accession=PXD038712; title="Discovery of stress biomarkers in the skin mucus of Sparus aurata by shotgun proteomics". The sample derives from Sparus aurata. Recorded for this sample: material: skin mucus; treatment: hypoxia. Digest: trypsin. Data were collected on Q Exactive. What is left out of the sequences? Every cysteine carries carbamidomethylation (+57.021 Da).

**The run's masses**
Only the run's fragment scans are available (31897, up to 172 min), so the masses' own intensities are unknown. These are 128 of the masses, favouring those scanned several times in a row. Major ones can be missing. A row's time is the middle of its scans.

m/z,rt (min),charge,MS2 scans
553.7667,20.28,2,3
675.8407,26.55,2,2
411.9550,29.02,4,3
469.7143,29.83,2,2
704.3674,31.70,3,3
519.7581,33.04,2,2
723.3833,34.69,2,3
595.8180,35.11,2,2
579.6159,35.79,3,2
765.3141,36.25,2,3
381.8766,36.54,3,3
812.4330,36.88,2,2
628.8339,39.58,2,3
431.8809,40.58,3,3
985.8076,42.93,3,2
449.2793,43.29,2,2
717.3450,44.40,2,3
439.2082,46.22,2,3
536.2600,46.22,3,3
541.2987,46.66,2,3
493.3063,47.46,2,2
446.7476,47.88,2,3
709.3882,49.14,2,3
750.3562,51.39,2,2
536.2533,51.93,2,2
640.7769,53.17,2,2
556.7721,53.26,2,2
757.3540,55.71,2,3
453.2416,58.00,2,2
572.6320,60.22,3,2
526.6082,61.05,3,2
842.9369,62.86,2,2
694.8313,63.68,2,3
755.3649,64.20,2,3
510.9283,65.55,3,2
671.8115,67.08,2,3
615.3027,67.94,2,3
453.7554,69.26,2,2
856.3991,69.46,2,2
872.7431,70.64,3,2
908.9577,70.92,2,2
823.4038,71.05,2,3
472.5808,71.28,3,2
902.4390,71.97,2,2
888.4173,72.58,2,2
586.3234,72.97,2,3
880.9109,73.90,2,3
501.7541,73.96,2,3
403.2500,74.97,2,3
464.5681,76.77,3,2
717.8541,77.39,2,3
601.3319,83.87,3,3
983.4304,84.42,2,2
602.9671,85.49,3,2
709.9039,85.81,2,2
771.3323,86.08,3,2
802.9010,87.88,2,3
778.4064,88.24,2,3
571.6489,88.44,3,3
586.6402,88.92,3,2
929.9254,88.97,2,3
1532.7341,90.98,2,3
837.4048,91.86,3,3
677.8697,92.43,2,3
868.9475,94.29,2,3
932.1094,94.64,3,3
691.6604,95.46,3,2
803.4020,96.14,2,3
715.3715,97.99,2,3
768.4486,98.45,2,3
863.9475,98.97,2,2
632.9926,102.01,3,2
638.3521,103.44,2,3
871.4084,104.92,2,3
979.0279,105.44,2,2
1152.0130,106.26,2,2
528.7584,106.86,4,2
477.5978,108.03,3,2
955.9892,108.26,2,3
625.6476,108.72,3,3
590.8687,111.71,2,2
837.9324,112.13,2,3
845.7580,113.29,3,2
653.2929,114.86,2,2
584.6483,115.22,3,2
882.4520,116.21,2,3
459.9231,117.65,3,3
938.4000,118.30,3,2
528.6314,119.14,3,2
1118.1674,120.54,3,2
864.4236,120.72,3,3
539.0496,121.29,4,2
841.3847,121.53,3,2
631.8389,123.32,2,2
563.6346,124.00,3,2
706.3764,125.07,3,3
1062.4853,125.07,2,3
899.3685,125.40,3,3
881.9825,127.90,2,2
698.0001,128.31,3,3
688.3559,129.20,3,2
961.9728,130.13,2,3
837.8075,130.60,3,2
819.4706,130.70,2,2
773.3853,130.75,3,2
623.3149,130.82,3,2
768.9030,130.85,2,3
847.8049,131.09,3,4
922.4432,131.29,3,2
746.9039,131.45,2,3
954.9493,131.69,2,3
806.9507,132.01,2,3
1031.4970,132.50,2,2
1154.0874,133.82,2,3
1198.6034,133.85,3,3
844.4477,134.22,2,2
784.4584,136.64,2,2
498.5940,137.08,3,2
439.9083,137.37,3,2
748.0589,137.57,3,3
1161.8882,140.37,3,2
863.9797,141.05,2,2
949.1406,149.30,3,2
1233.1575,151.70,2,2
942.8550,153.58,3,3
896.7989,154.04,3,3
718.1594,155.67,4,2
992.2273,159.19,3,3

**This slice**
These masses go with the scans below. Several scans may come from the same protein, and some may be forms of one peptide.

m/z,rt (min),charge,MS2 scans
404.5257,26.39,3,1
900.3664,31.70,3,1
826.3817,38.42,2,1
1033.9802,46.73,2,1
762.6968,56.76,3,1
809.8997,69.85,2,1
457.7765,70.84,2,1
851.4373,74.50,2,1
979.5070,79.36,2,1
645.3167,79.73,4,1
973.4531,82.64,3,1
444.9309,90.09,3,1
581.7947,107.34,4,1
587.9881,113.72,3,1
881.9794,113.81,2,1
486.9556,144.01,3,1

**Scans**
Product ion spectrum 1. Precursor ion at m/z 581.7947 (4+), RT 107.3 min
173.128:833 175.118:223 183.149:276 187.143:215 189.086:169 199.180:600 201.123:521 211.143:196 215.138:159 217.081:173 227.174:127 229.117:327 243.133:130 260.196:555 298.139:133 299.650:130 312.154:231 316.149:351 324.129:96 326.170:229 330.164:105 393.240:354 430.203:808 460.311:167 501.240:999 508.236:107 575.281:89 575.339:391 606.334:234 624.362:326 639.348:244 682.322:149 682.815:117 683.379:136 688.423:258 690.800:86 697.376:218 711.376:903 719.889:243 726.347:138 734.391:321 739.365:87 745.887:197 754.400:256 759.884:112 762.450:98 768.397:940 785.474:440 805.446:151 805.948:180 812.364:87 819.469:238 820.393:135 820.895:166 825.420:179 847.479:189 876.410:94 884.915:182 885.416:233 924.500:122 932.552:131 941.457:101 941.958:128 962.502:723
Ion assignments: 260.196 y2 +IK, 682.322 y11²⁺, 820.393 y13²⁺ +YI, 884.915 y14²⁺ +E, 941.457 y15²⁺ +L, 227.174 b2 +LL, 876.410 y14-NH3²⁺, 199.180 a2, 820.895 y13²⁺ M+1, 885.416 y14²⁺ M+1, 941.958 y15²⁺ M+1
Peptide call: LLDTLEYIHDHEYVHADIK
Match confidence: fairly confident, 90%
Probably co-isolated: RSADAPLVVRPDSGNPLDTVLK [z=4] - 430.203 b4, 460.311 y4, 501.240 b5, 575.339 y5, 688.423 y6, 711.376 b7, 785.474 y7

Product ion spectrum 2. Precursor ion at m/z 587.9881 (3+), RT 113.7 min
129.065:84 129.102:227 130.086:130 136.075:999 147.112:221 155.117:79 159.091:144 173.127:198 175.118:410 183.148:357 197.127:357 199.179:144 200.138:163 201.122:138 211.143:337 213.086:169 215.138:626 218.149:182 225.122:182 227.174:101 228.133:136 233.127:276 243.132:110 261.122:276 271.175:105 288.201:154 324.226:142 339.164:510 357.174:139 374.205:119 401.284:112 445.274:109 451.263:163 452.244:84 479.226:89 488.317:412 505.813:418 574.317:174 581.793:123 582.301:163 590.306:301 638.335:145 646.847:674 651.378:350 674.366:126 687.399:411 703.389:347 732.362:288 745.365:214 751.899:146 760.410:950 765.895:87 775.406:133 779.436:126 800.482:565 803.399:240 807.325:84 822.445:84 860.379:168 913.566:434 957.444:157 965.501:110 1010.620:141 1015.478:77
Ion assignments: 175.118 y1 +R, 288.201 y2 +L, 401.284 y3 +L, 488.317 y4 +S, 651.378 y5 +Y, 779.436 y6 +Q, 590.306 y9²⁺ +RDE, 646.847 y10²⁺ +I, 703.389 y11²⁺ +L, 760.410 y12²⁺ +N, 243.132 b2 +EL, 357.174 b3 +N, 271.175 y2-NH3, 581.793 y9-NH3²⁺, 638.335 y10-NH3²⁺, 751.899 y12-NH3²⁺, 225.122 b2-H2O, 339.164 b3-H2O, 452.244 b4-H2O, 965.501 b8-H2O, 215.138 a2, 173.127 int(SL-CO), 199.179 int(LI-CO), 200.138 int(LN-CO), 201.122 int(SL), 227.174 int(LI), 228.133 int(LN), 136.075 immonium Y
Peptide call: ELNLIRDEQYSLLR
Match confidence: confident, 99%
Probably co-isolated: YPLLLENIAK [z=2] - 147.112 y1, 218.149 y2, 261.122 b2, 374.205 b3, 445.274 y4, 574.317 y5, 687.399 y6, 800.482 y7, 913.566 y8, 1010.620 y9

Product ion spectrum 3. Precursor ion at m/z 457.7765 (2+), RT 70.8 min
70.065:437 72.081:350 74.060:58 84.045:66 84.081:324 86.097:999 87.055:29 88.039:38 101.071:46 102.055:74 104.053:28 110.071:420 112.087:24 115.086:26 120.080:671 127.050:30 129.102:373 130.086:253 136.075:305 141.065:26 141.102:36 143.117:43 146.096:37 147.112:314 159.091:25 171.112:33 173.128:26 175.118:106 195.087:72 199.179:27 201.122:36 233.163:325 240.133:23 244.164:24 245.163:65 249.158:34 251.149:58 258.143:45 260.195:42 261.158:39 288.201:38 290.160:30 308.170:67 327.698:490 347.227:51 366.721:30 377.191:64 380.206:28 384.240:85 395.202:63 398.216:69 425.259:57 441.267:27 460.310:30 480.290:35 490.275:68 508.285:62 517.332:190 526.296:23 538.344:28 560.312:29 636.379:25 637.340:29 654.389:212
Ion assignments: 147.112 y1 +K, 260.195 y2 +L, 347.227 y3 +S, 460.310 y4 +L, 517.332 y5 +G, 654.389 y6 +H, 327.698 y6²⁺, 384.240 y7²⁺ +L, 261.158 b2 +FL, 398.216 b3 +H, 129.102 y1-H2O, 130.086 y1-NH3, 636.379 y6-H2O, 380.206 b3-H2O, 637.340 b6-H2O, 233.163 a2, 143.117 int(GL-CO), 171.112 int(GL), 173.128 int(LS-CO), 195.087 int(HG), 201.122 int(LS), 240.133 int(GLS-H2O), 251.149 int(LH), 258.143 int(GLS), 308.170 int(LHG), 395.202 int(HGLS), 84.081 immonium K-NH3, 86.097 immonium L/I, 110.071 immonium H, 120.080 immonium F
Peptide call: FLHGLSLK
Match confidence: confident, 99%

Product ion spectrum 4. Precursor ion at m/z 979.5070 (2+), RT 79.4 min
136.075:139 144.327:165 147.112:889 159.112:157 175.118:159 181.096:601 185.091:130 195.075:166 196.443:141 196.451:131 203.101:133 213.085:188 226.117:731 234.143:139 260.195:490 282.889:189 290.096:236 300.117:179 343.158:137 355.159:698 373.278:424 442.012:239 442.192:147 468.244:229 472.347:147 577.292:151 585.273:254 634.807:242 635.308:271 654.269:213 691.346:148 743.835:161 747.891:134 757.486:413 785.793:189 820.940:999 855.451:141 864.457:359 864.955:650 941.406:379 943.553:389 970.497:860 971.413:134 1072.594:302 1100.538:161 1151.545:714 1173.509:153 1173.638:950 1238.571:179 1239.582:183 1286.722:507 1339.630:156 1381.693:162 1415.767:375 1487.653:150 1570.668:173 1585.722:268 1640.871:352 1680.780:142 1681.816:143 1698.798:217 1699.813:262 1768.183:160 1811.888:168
Ion assignments: 147.112 y1 +K, 260.195 y2 +L, 373.278 y3 +L, 472.347 y4 +V, 757.486 y6 +RE, 943.553 y8 +AD, 1072.594 y9 +E, 1173.638 y10 +T, 1286.722 y11 +L, 1415.767 y12 +E, 1640.871 y14 +PQ, 820.940 y14²⁺, 864.457 y15²⁺ +S, 743.835 b13²⁺, 1585.722 b14 +V, 1698.798 b15 +L, 1811.888 b16 +L, 855.451 y15-H2O²⁺, 213.085 b2-H2O, 300.117 b3-H2O, 654.269 b6-H2O, 1680.780 b15-H2O, 203.101 a2, 970.497 p-H2O²⁺, 185.091 int(SP), 226.117 int(PQ), 355.159 int(PQE), 442.192 int(SPQE), 468.244 int(PQEL), 864.955 y15²⁺ M+1, 1699.813 b15 M+1
Peptide call: ETSPQELTEADREVLLK
Match confidence: confident, 99%

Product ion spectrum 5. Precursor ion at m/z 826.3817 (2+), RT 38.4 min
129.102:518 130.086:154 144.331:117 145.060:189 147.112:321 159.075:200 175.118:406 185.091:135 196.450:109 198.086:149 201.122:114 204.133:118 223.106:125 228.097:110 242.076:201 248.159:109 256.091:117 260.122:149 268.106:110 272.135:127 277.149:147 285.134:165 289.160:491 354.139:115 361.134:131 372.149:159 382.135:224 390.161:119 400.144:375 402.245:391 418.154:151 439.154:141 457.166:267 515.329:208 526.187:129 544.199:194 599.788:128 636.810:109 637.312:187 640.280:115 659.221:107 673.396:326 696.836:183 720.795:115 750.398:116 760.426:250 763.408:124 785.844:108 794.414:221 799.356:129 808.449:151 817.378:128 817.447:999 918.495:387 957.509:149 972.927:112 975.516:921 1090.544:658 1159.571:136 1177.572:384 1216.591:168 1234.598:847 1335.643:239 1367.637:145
Ion assignments: 175.118 y1 +R, 289.160 y2 +N, 402.245 y3 +L, 515.329 y4 +L, 673.396 y6 +GT, 760.426 y7 +S, 817.447 y8 +G, 918.495 y9 +T, 975.516 y10 +G, 1090.544 y11 +D, 1177.572 y12 +S, 1234.598 y13 +G, 1335.643 y14 +T, 696.836 y15²⁺ +G, 145.060 b2 +GS, 418.154 b5 +DGT, 272.135 y2-NH3, 957.509 y10-H2O, 1159.571 y12-H2O, 1216.591 y13-H2O, 242.076 b3-H2O, 400.144 b5-H2O, 457.166 b6-H2O, 544.199 b7-H2O, 659.221 b8-H2O, 390.161 a5, 159.075 int(GT), 361.134 int(SDGT)
Peptide call: GSDGTGSDGTGSGTLLNR
Match confidence: confident, 99%

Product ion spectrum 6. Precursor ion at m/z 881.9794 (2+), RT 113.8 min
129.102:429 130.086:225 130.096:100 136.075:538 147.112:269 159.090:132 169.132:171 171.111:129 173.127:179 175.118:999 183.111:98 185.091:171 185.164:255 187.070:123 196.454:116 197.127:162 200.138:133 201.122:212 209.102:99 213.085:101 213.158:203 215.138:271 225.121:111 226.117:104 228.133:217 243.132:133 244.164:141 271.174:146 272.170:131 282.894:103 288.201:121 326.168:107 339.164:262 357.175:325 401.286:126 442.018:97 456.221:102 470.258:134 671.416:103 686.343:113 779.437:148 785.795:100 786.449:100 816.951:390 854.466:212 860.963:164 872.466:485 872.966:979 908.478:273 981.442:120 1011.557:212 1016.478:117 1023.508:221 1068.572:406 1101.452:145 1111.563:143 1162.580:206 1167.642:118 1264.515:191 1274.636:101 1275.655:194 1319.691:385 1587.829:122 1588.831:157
Ion assignments: 175.118 y1 +R, 288.201 y2 +L, 401.286 y3 +L, 779.437 y6 +QYS, 908.478 y7 +E, 1023.508 y8 +D, 816.951 y13²⁺, 243.132 b2 +EL, 357.175 b3 +N, 470.258 b4 +L, 854.466 b7 +IRD, 1111.563 b9 +EQ, 1274.636 b10 +Y, 1587.829 b13 +SLL, 271.174 y2-NH3, 1162.580 y9-NH3, 1275.655 y10-NH3, 225.121 b2-H2O, 339.164 b3-H2O, 215.138 a2, 872.466 p-H2O²⁺, 872.966 p-NH3²⁺, 173.127 int(SL-CO), 183.111 int(SL-H2O), 200.138 int(LN-CO), 201.122 int(SL), 228.133 int(LN), 136.075 immonium Y, 1588.831 b13 M+1
Peptide call: ELNLIRDEQYSLLR at M+1
Match confidence: confident, 99%

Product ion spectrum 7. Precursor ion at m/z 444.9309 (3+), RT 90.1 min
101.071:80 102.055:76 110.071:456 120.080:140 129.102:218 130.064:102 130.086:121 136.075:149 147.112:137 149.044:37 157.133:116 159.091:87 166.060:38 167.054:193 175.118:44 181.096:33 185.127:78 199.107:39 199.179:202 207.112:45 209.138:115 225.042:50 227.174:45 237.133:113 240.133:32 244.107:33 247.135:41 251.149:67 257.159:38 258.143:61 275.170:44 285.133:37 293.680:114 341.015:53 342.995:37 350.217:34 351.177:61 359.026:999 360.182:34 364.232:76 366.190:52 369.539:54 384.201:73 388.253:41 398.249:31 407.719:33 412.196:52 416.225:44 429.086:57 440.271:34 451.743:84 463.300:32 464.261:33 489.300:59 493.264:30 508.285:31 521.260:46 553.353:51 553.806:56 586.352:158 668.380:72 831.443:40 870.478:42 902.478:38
Ion assignments: 147.112 y1 +K, 275.170 y2 +Q, 388.253 y3 +L, 489.300 y4 +T, 586.352 y5 +P, 293.680 y5²⁺, 870.478 y7 +FH, 553.806 y9²⁺ +HV, 369.539 y9³⁺, 227.174 b2 +LL, 364.232 b3 +H, 463.300 b4 +V, 129.102 y1-H2O, 130.086 y1-NH3, 257.159 y2-H2O, 258.143 y2-NH3, 464.261 b8-H2O²⁺, 199.179 a2, 350.217 int(LHV), 384.201 int(HVF), 521.260 int(HVFH), 101.071 immonium Q, 110.071 immonium H, 120.080 immonium F
Peptide call: LLHVFHPTLQK
Match confidence: tentative, 50%
Other contenders: LLHVFHPTIQK - tentative, 50%
These differ only by I and L, which have the same mass.

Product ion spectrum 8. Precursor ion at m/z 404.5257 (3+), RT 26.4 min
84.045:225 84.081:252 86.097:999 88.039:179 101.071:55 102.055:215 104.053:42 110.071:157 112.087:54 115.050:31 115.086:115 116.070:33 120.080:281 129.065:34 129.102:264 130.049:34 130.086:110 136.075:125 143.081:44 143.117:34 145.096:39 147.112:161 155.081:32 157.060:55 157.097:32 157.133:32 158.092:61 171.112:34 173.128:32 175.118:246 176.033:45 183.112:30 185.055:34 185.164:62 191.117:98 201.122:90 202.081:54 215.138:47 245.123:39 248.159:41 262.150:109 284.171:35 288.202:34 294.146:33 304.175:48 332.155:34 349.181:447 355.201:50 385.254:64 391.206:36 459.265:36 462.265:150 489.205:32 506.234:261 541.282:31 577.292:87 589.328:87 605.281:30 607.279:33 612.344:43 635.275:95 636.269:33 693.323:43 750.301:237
Ion assignments: 175.118 y1 +R, 262.150 y2 +S, 349.181 y3 +S, 462.265 y4 +L, 577.292 y5 +D, 304.175 b2 +RF, 391.206 b3 +S, 506.234 b4 +D, 635.275 b5 +E, 750.301 b6 +D, 158.092 y1-NH3, 245.123 y2-NH3, 332.155 y3-NH3, 489.205 b4-NH3, 607.279 a5, 173.128 int(LS-CO), 183.112 int(LS-H2O), 201.122 int(LS), 84.045 immonium E-H2O, 86.097 immonium L/I, 88.039 immonium D, 102.055 immonium E, 112.087 immonium R-NH3, 120.080 immonium F
Peptide call: RFSDEDLSSR
Match confidence: confident, 99%

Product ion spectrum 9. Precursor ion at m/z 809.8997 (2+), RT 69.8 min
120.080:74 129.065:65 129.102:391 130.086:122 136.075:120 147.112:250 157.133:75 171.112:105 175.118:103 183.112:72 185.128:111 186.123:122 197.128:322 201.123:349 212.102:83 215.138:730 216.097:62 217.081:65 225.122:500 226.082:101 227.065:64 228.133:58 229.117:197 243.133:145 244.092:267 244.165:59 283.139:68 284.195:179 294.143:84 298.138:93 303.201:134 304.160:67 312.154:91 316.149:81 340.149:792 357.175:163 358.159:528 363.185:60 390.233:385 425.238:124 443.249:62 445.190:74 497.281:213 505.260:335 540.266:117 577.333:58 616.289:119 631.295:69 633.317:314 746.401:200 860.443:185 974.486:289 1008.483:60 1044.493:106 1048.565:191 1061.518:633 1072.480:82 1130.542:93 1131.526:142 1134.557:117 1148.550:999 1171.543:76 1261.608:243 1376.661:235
Ion assignments: 147.112 y1 +K, 303.201 y3 +GV, 390.233 y4 +S, 505.260 y5 +D, 633.317 y6 +Q, 746.401 y7 +L, 860.443 y8 +N, 974.486 y9 +N, 1061.518 y10 +S, 1148.550 y11 +S, 1376.661 y13 +DL, 243.133 b2 +EL, 358.159 b3 +D, 129.102 y1-H2O, 130.086 y1-NH3, 616.289 y6-NH3, 1044.493 y10-NH3, 1130.542 y11-H2O, 1131.526 y11-NH3, 225.122 b2-H2O, 340.149 b3-H2O, 540.266 b5-H2O, 215.138 a2, 183.112 int(LS-H2O), 201.123 int(LS), 216.097 int(QD-CO), 228.133 int(NL), 229.117 int(LD), 244.092 int(QD), 298.138 int(DLS-H2O), 316.149 int(DLS), 357.175 int(LQD)
Peptide call: ELDLSSNNLQDSGVK
Match confidence: fairly confident, 95%

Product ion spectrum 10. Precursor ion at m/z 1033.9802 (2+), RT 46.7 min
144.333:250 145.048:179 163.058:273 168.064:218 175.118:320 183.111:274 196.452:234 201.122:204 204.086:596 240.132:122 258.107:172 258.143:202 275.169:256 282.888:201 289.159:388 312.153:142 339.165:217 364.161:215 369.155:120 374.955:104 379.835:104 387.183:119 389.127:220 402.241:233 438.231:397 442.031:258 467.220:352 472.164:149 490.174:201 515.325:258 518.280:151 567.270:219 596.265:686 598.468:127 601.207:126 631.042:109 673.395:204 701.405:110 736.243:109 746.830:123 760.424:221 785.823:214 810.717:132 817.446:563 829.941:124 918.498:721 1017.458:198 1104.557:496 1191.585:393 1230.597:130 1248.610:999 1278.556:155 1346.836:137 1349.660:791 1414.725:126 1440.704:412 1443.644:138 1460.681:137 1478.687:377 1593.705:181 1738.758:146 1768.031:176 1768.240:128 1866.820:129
Ion assignments: 175.118 y1 +R, 289.159 y2 +N, 402.241 y3 +L, 515.325 y4 +L, 673.395 y6 +GT, 760.424 y7 +S, 817.446 y8 +G, 918.498 y9 +T, 1104.557 y11 +GE, 1191.585 y12 +S, 1248.610 y13 +G, 1349.660 y14 +T, 1478.687 y15 +E, 1593.705 y16 +D, 1866.820 y19 +EGS, 201.122 b2 +VT, 387.183 b4 +EG, 1230.597 y13-H2O, 1460.681 y15-H2O, 183.111 b2-H2O, 312.153 b3-H2O, 389.127 int(EGSD)
Peptide call: VTEGSDETGSGETGSGTLLNR
Match confidence: confident, 99%

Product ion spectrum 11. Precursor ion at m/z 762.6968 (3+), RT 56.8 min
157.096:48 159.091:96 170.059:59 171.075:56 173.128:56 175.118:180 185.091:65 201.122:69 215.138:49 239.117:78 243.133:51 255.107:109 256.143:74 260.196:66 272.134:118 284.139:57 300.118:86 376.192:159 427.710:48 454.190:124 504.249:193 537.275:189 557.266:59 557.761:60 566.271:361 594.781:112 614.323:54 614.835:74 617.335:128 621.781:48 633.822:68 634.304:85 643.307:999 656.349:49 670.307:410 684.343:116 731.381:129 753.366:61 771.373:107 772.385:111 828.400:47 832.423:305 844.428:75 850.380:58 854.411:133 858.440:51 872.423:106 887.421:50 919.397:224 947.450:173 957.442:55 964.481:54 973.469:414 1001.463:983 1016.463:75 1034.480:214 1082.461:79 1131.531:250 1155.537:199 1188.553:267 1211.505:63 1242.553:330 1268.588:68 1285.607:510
Ion assignments: 175.118 y1 +R, 376.192 y3 +SN, 504.249 y4 +Q, 617.335 y5 +L, 731.381 y6 +N, 832.423 y7 +T, 947.450 y8 +D, 1034.480 y9 +S, 1131.531 y10 +P, 566.271 y10²⁺, 1188.553 y11 +G, 594.781 y11²⁺, 1285.607 y12 +P, 643.307 y12²⁺, 272.134 b2 +DR, 537.275 b5 +PPA, 684.343 b6 +F, 771.373 b7 +S, 872.423 b8 +T, 1001.463 b9 +E, 1155.537 b11 +PG, 1016.463 y9-H2O, 557.266 y10-H2O²⁺, 557.761 y10-NH3²⁺, 1268.588 y12-NH3, 634.304 y12-H2O²⁺, 255.107 b2-NH3, 753.366 b7-H2O, 854.411 b8-H2O, 427.710 b8-H2O²⁺, 656.349 a6, 844.428 a8, 973.469 a9, 157.096 int(PS-CO), 185.091 int(PS), 300.118 int(PSD), 454.190 int(PGPSD)
Peptide call: DRPPAFSTEPGPSDTNLQSNR
Match confidence: confident, 99%

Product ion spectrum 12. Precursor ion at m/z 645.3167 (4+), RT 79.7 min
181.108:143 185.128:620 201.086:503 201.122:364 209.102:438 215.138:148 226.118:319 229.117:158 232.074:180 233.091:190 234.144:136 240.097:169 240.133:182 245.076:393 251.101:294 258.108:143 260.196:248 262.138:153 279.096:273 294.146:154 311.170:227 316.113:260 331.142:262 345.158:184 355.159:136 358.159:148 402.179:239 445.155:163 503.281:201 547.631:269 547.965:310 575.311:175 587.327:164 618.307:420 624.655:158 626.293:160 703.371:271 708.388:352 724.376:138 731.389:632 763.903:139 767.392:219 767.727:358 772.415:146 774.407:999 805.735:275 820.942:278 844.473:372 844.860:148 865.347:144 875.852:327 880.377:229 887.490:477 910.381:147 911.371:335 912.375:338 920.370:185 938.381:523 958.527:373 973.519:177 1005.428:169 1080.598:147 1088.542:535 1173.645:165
Compared with scan 4, the neutral mass is about 620.24 Da heavier. Shared peaks include scan 4's y2, y10 and y14²⁺.
Ion assignments: 260.196 y2 +LK, 1173.645 y10, 587.327 y10²⁺, 708.388 y12²⁺ +EL, 772.415 y13²⁺ +Q, 820.942 y14²⁺ +P, 547.631 y14³⁺, 724.376 y19³⁺, 767.392 y20³⁺ +E, 805.735 y21³⁺ +D, 279.096 b2 +YD, 938.381 b8, 763.903 y13-NH3²⁺, 920.370 b8-H2O, 251.101 a2, 910.381 a8, 316.113 int(EAD), 355.159 int(PQE), 547.965 y14³⁺ M+1, 767.727 y20³⁺ M+1
Peptide call: YDEGRETSPQELTEADREVLLK
Match confidence: fairly confident, 90%
Probably co-isolated: GLCAIAQAESLR [z=2] - 331.142 b3, 402.179 b4, 575.311 y5, 703.371 y6, 774.407 y7, 887.490 y8, 958.527 y9

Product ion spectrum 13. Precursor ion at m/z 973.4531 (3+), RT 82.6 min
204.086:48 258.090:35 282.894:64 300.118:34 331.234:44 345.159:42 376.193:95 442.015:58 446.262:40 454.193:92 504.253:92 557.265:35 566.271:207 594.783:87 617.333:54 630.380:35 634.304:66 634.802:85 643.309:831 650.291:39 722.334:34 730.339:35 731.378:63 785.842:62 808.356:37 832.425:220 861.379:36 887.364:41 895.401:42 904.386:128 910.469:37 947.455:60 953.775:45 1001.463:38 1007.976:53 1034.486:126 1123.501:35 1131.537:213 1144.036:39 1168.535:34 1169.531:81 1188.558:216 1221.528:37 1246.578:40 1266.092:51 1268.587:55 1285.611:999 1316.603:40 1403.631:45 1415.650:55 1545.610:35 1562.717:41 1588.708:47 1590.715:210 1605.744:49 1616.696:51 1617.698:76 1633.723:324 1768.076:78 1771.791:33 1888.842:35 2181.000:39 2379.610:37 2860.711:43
Relative to scan 11, this peptide measures about 632.27 Da heavier. The peaks in common include scan 11's y8, y9, y10, y10²⁺, y11, y11²⁺, y12 and y12²⁺. Moved by the same mass: scan 11's b2 to 904.386 (b7 here), b5 to 1169.531 (b10 here), b6 to 1316.603 (b11 here), b7 to 1403.631 (b12 here), b9 to 1633.723 (b14 here).
Ion assignments: 376.193 y3 +SNR, 504.253 y4 +Q, 617.333 y5 +L, 731.378 y6 +N, 832.425 y7 +T, 947.455 y8 +D, 1034.486 y9 +S, 1131.537 y10 +P, 566.271 y10²⁺, 1188.558 y11 +G, 594.783 y11²⁺, 1285.611 y12 +P, 643.309 y12²⁺, 1007.976 y19²⁺, 1144.036 y21²⁺ +DR[Deamidated], 904.386 b7, 1169.531 b10 +PPA, 1316.603 b11 +F, 1403.631 b12 +S, 1633.723 b14 +TE, 557.265 y10-H2O²⁺, 1268.587 y12-NH3, 634.304 y12-H2O²⁺, 634.802 y12-NH3²⁺, 887.364 b7-NH3, 650.291 b11-NH3²⁺, 1616.696 b14-NH3, 808.356 b14-H2O²⁺, 300.118 int(PSD), 454.193 int(PGPSD), 1617.698 b14-NH3 M+1
Peptide call: SDWSRDR[Deamidated]PPAFSTEPGPSDTNLQSNR
Match confidence: fairly confident, 85%
Other contenders: SDWSR[Deamidated]DRPPAFSTEPGPSDTNLQSNR - doubtful, 5%
Positional isomers that this scan does not fully resolve.

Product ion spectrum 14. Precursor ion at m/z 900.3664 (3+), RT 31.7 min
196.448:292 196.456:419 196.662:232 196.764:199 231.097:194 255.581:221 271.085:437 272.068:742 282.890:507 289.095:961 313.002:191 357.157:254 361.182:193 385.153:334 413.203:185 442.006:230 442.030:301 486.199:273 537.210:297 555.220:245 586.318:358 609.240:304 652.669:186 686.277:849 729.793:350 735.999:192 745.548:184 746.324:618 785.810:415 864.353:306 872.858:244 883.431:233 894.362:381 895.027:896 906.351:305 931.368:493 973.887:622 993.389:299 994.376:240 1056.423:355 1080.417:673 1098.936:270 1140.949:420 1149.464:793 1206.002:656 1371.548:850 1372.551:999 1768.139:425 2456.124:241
Ion assignments: 361.182 y3 +GER, 746.324 y6 +PQC, 906.351 y7 +C, 993.389 y8 +S, 1080.417 y9 +S, 609.240 y10²⁺ +H, 1371.548 y12 +PG, 686.277 y12²⁺, 729.793 y13²⁺ +S, 872.858 y16²⁺ +QSA, 973.887 y18²⁺ +SD, 1098.936 y20²⁺ +SY, 1149.464 y21²⁺ +T, 1206.002 y22²⁺ +I, 289.095 b2 +QC, 864.353 y16-NH3²⁺, 1140.949 y21-NH3²⁺, 271.085 b2-H2O, 272.068 b2-NH3, 385.153 b3-NH3, 486.199 b4-NH3, 894.362 p-H2O³⁺, 1372.551 y12 M+1
Peptide call: QCITSYSDQSASPGHSSCPQCGER
Match confidence: confident, 99%

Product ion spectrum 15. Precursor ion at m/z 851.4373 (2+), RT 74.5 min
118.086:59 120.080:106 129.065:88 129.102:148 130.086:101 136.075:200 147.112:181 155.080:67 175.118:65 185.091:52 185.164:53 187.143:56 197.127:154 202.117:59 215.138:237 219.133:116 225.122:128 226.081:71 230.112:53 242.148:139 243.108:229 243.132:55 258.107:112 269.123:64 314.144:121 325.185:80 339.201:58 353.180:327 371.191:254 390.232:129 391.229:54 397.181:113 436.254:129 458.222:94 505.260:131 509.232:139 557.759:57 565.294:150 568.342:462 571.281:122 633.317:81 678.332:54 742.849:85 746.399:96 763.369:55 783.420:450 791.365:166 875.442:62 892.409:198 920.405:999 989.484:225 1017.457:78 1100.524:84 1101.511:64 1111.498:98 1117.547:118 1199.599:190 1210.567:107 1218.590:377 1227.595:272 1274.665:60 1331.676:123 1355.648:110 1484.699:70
Ion assignments: 147.112 y1 +K, 390.232 y4 +SGV, 505.260 y5 +D, 633.317 y6 +Q, 746.399 y7 +L, 875.442 y8 +E, 989.484 y9 +N, 1117.547 y10 +Q, 1218.590 y11 +T, 1331.676 y12 +L, 243.132 b2 +EL, 371.191 b3 +Q, 129.102 y1-H2O, 130.086 y1-NH3, 1100.524 y10-NH3, 225.122 b2-H2O, 353.180 b3-H2O, 215.138 a2
Peptide call: ELQLTQNELQDSGVK
Match confidence: confident, 99%
Probably co-isolated: VERADGYEPPIQETV [z=2] - 118.086 y1, 219.133 y2, 571.281 b5, 783.420 y7, 791.365 b7, 920.405 b8, 1017.457 b9, 1227.595 b11, 1355.648 b12, 1484.699 b13

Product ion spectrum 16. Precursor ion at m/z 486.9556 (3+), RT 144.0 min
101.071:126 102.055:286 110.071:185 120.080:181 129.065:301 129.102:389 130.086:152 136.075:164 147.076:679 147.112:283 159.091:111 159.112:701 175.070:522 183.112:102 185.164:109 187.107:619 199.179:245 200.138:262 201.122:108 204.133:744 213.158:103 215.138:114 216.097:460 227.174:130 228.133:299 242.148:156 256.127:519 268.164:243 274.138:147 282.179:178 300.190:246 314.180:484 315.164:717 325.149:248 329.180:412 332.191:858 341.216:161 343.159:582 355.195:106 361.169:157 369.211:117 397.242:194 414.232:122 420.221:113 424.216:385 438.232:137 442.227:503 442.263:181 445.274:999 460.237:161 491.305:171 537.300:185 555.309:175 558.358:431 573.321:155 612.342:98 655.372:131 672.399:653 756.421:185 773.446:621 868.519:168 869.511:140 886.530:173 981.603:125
Ion assignments: 147.112 y1 +K, 204.133 y2 +G, 332.191 y3 +Q, 445.274 y4 +I, 558.358 y5 +L, 672.399 y6 +N, 773.446 y7 +T, 886.530 y8 +L, 175.070 b2 +SS, 274.138 b3 +V, 361.169 b4 +S, 460.237 b5 +V, 573.321 b6 +L, 129.102 y1-H2O, 130.086 y1-NH3, 187.107 y2-NH3, 314.180 y3-H2O, 315.164 y3-NH3, 655.372 y6-NH3, 756.421 y7-NH3, 868.519 y8-H2O, 869.511 y8-NH3, 981.603 y9-H2O, 491.305 y9-H2O²⁺, 256.127 b3-H2O, 343.159 b4-H2O, 442.227 b5-H2O, 555.309 b6-H2O, 147.076 a2, 185.164 int(VL-CO), 199.179 int(LL-CO), 200.138 int(NL-CO), 213.158 int(VL), 215.138 int(LT), 216.097 int(TN), 227.174 int(LL), 228.133 int(NL), 242.148 int(IQ), 282.179 int(SVL-H2O), 300.190 int(SVL), 329.180 int(LTN), 341.216 int(NLI), 442.263 int(LLTN), 101.071 immonium Q
Peptide call: SSVSVLLTNLIQGK
Match confidence: confident, 99%

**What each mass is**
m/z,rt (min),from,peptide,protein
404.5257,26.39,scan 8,RFSDEDLSSR,NACHT domain-containing protein (A0A671W4P2)
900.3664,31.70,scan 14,QCITSYSDQSASPGHSSCPQCGER,a variant or close relative of NACHT domain-containing protein (A0A671W4P2)
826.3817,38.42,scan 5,GSDGTGSDGTGSGTLLNR,NACHT domain-containing protein (A0A671W4P2)
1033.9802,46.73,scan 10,VTEGSDETGSGETGSGTLLNR,a variant or close relative of NACHT domain-containing protein (A0A671W4P2)
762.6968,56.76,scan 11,DRPPAFSTEPGPSDTNLQSNR,a variant or close relative of NACHT domain-containing protein (A0A671W4P2)
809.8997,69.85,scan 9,ELDLSSNNLQDSGVK,a variant or close relative of NACHT domain-containing protein (A0A671W4P2)
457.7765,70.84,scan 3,FLHGLSLK,NACHT domain-containing protein (A0A671W4P2)
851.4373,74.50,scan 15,ELQLTQNELQDSGVK,a variant or close relative of NACHT domain-containing protein (A0A671W4P2)
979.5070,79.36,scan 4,ETSPQELTEADREVLLK,NACHT domain-containing protein (A0A671W4P2)
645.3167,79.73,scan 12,YDEGRETSPQELTEADREVLLK,a variant or close relative of NACHT domain-containing protein (A0A671W4P2)
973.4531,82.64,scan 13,SDWSRDR[Deamidated]PPAFSTEPGPSDTNLQSNR (site uncertain),a variant or close relative of NACHT domain-containing protein (A0A671W4P2)
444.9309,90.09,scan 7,LLHVFHPTLQK (I or L uncertain),NACHT domain-containing protein (A0A671W4P2)
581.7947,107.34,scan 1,LLDTLEYIHDHEYVHADIK,VRK1
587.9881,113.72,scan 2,ELNLIRDEQYSLLR,NACHT domain-containing protein (A0A671W4P2)
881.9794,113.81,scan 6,ELNLIRDEQYSLLR at M+1,NACHT domain-containing protein (A0A671W4P2)
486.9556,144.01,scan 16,SSVSVLLTNLIQGK,NACHT domain-containing protein (A0A671W4P2)

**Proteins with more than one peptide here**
- Scans 2, 3, 4, 5, 6, 7, 8, 9, 10, 11, 12, 13, 14, 15 and 16: 14 peptides of NACHT domain-containing protein (A0A671W4P2) or of its close relatives.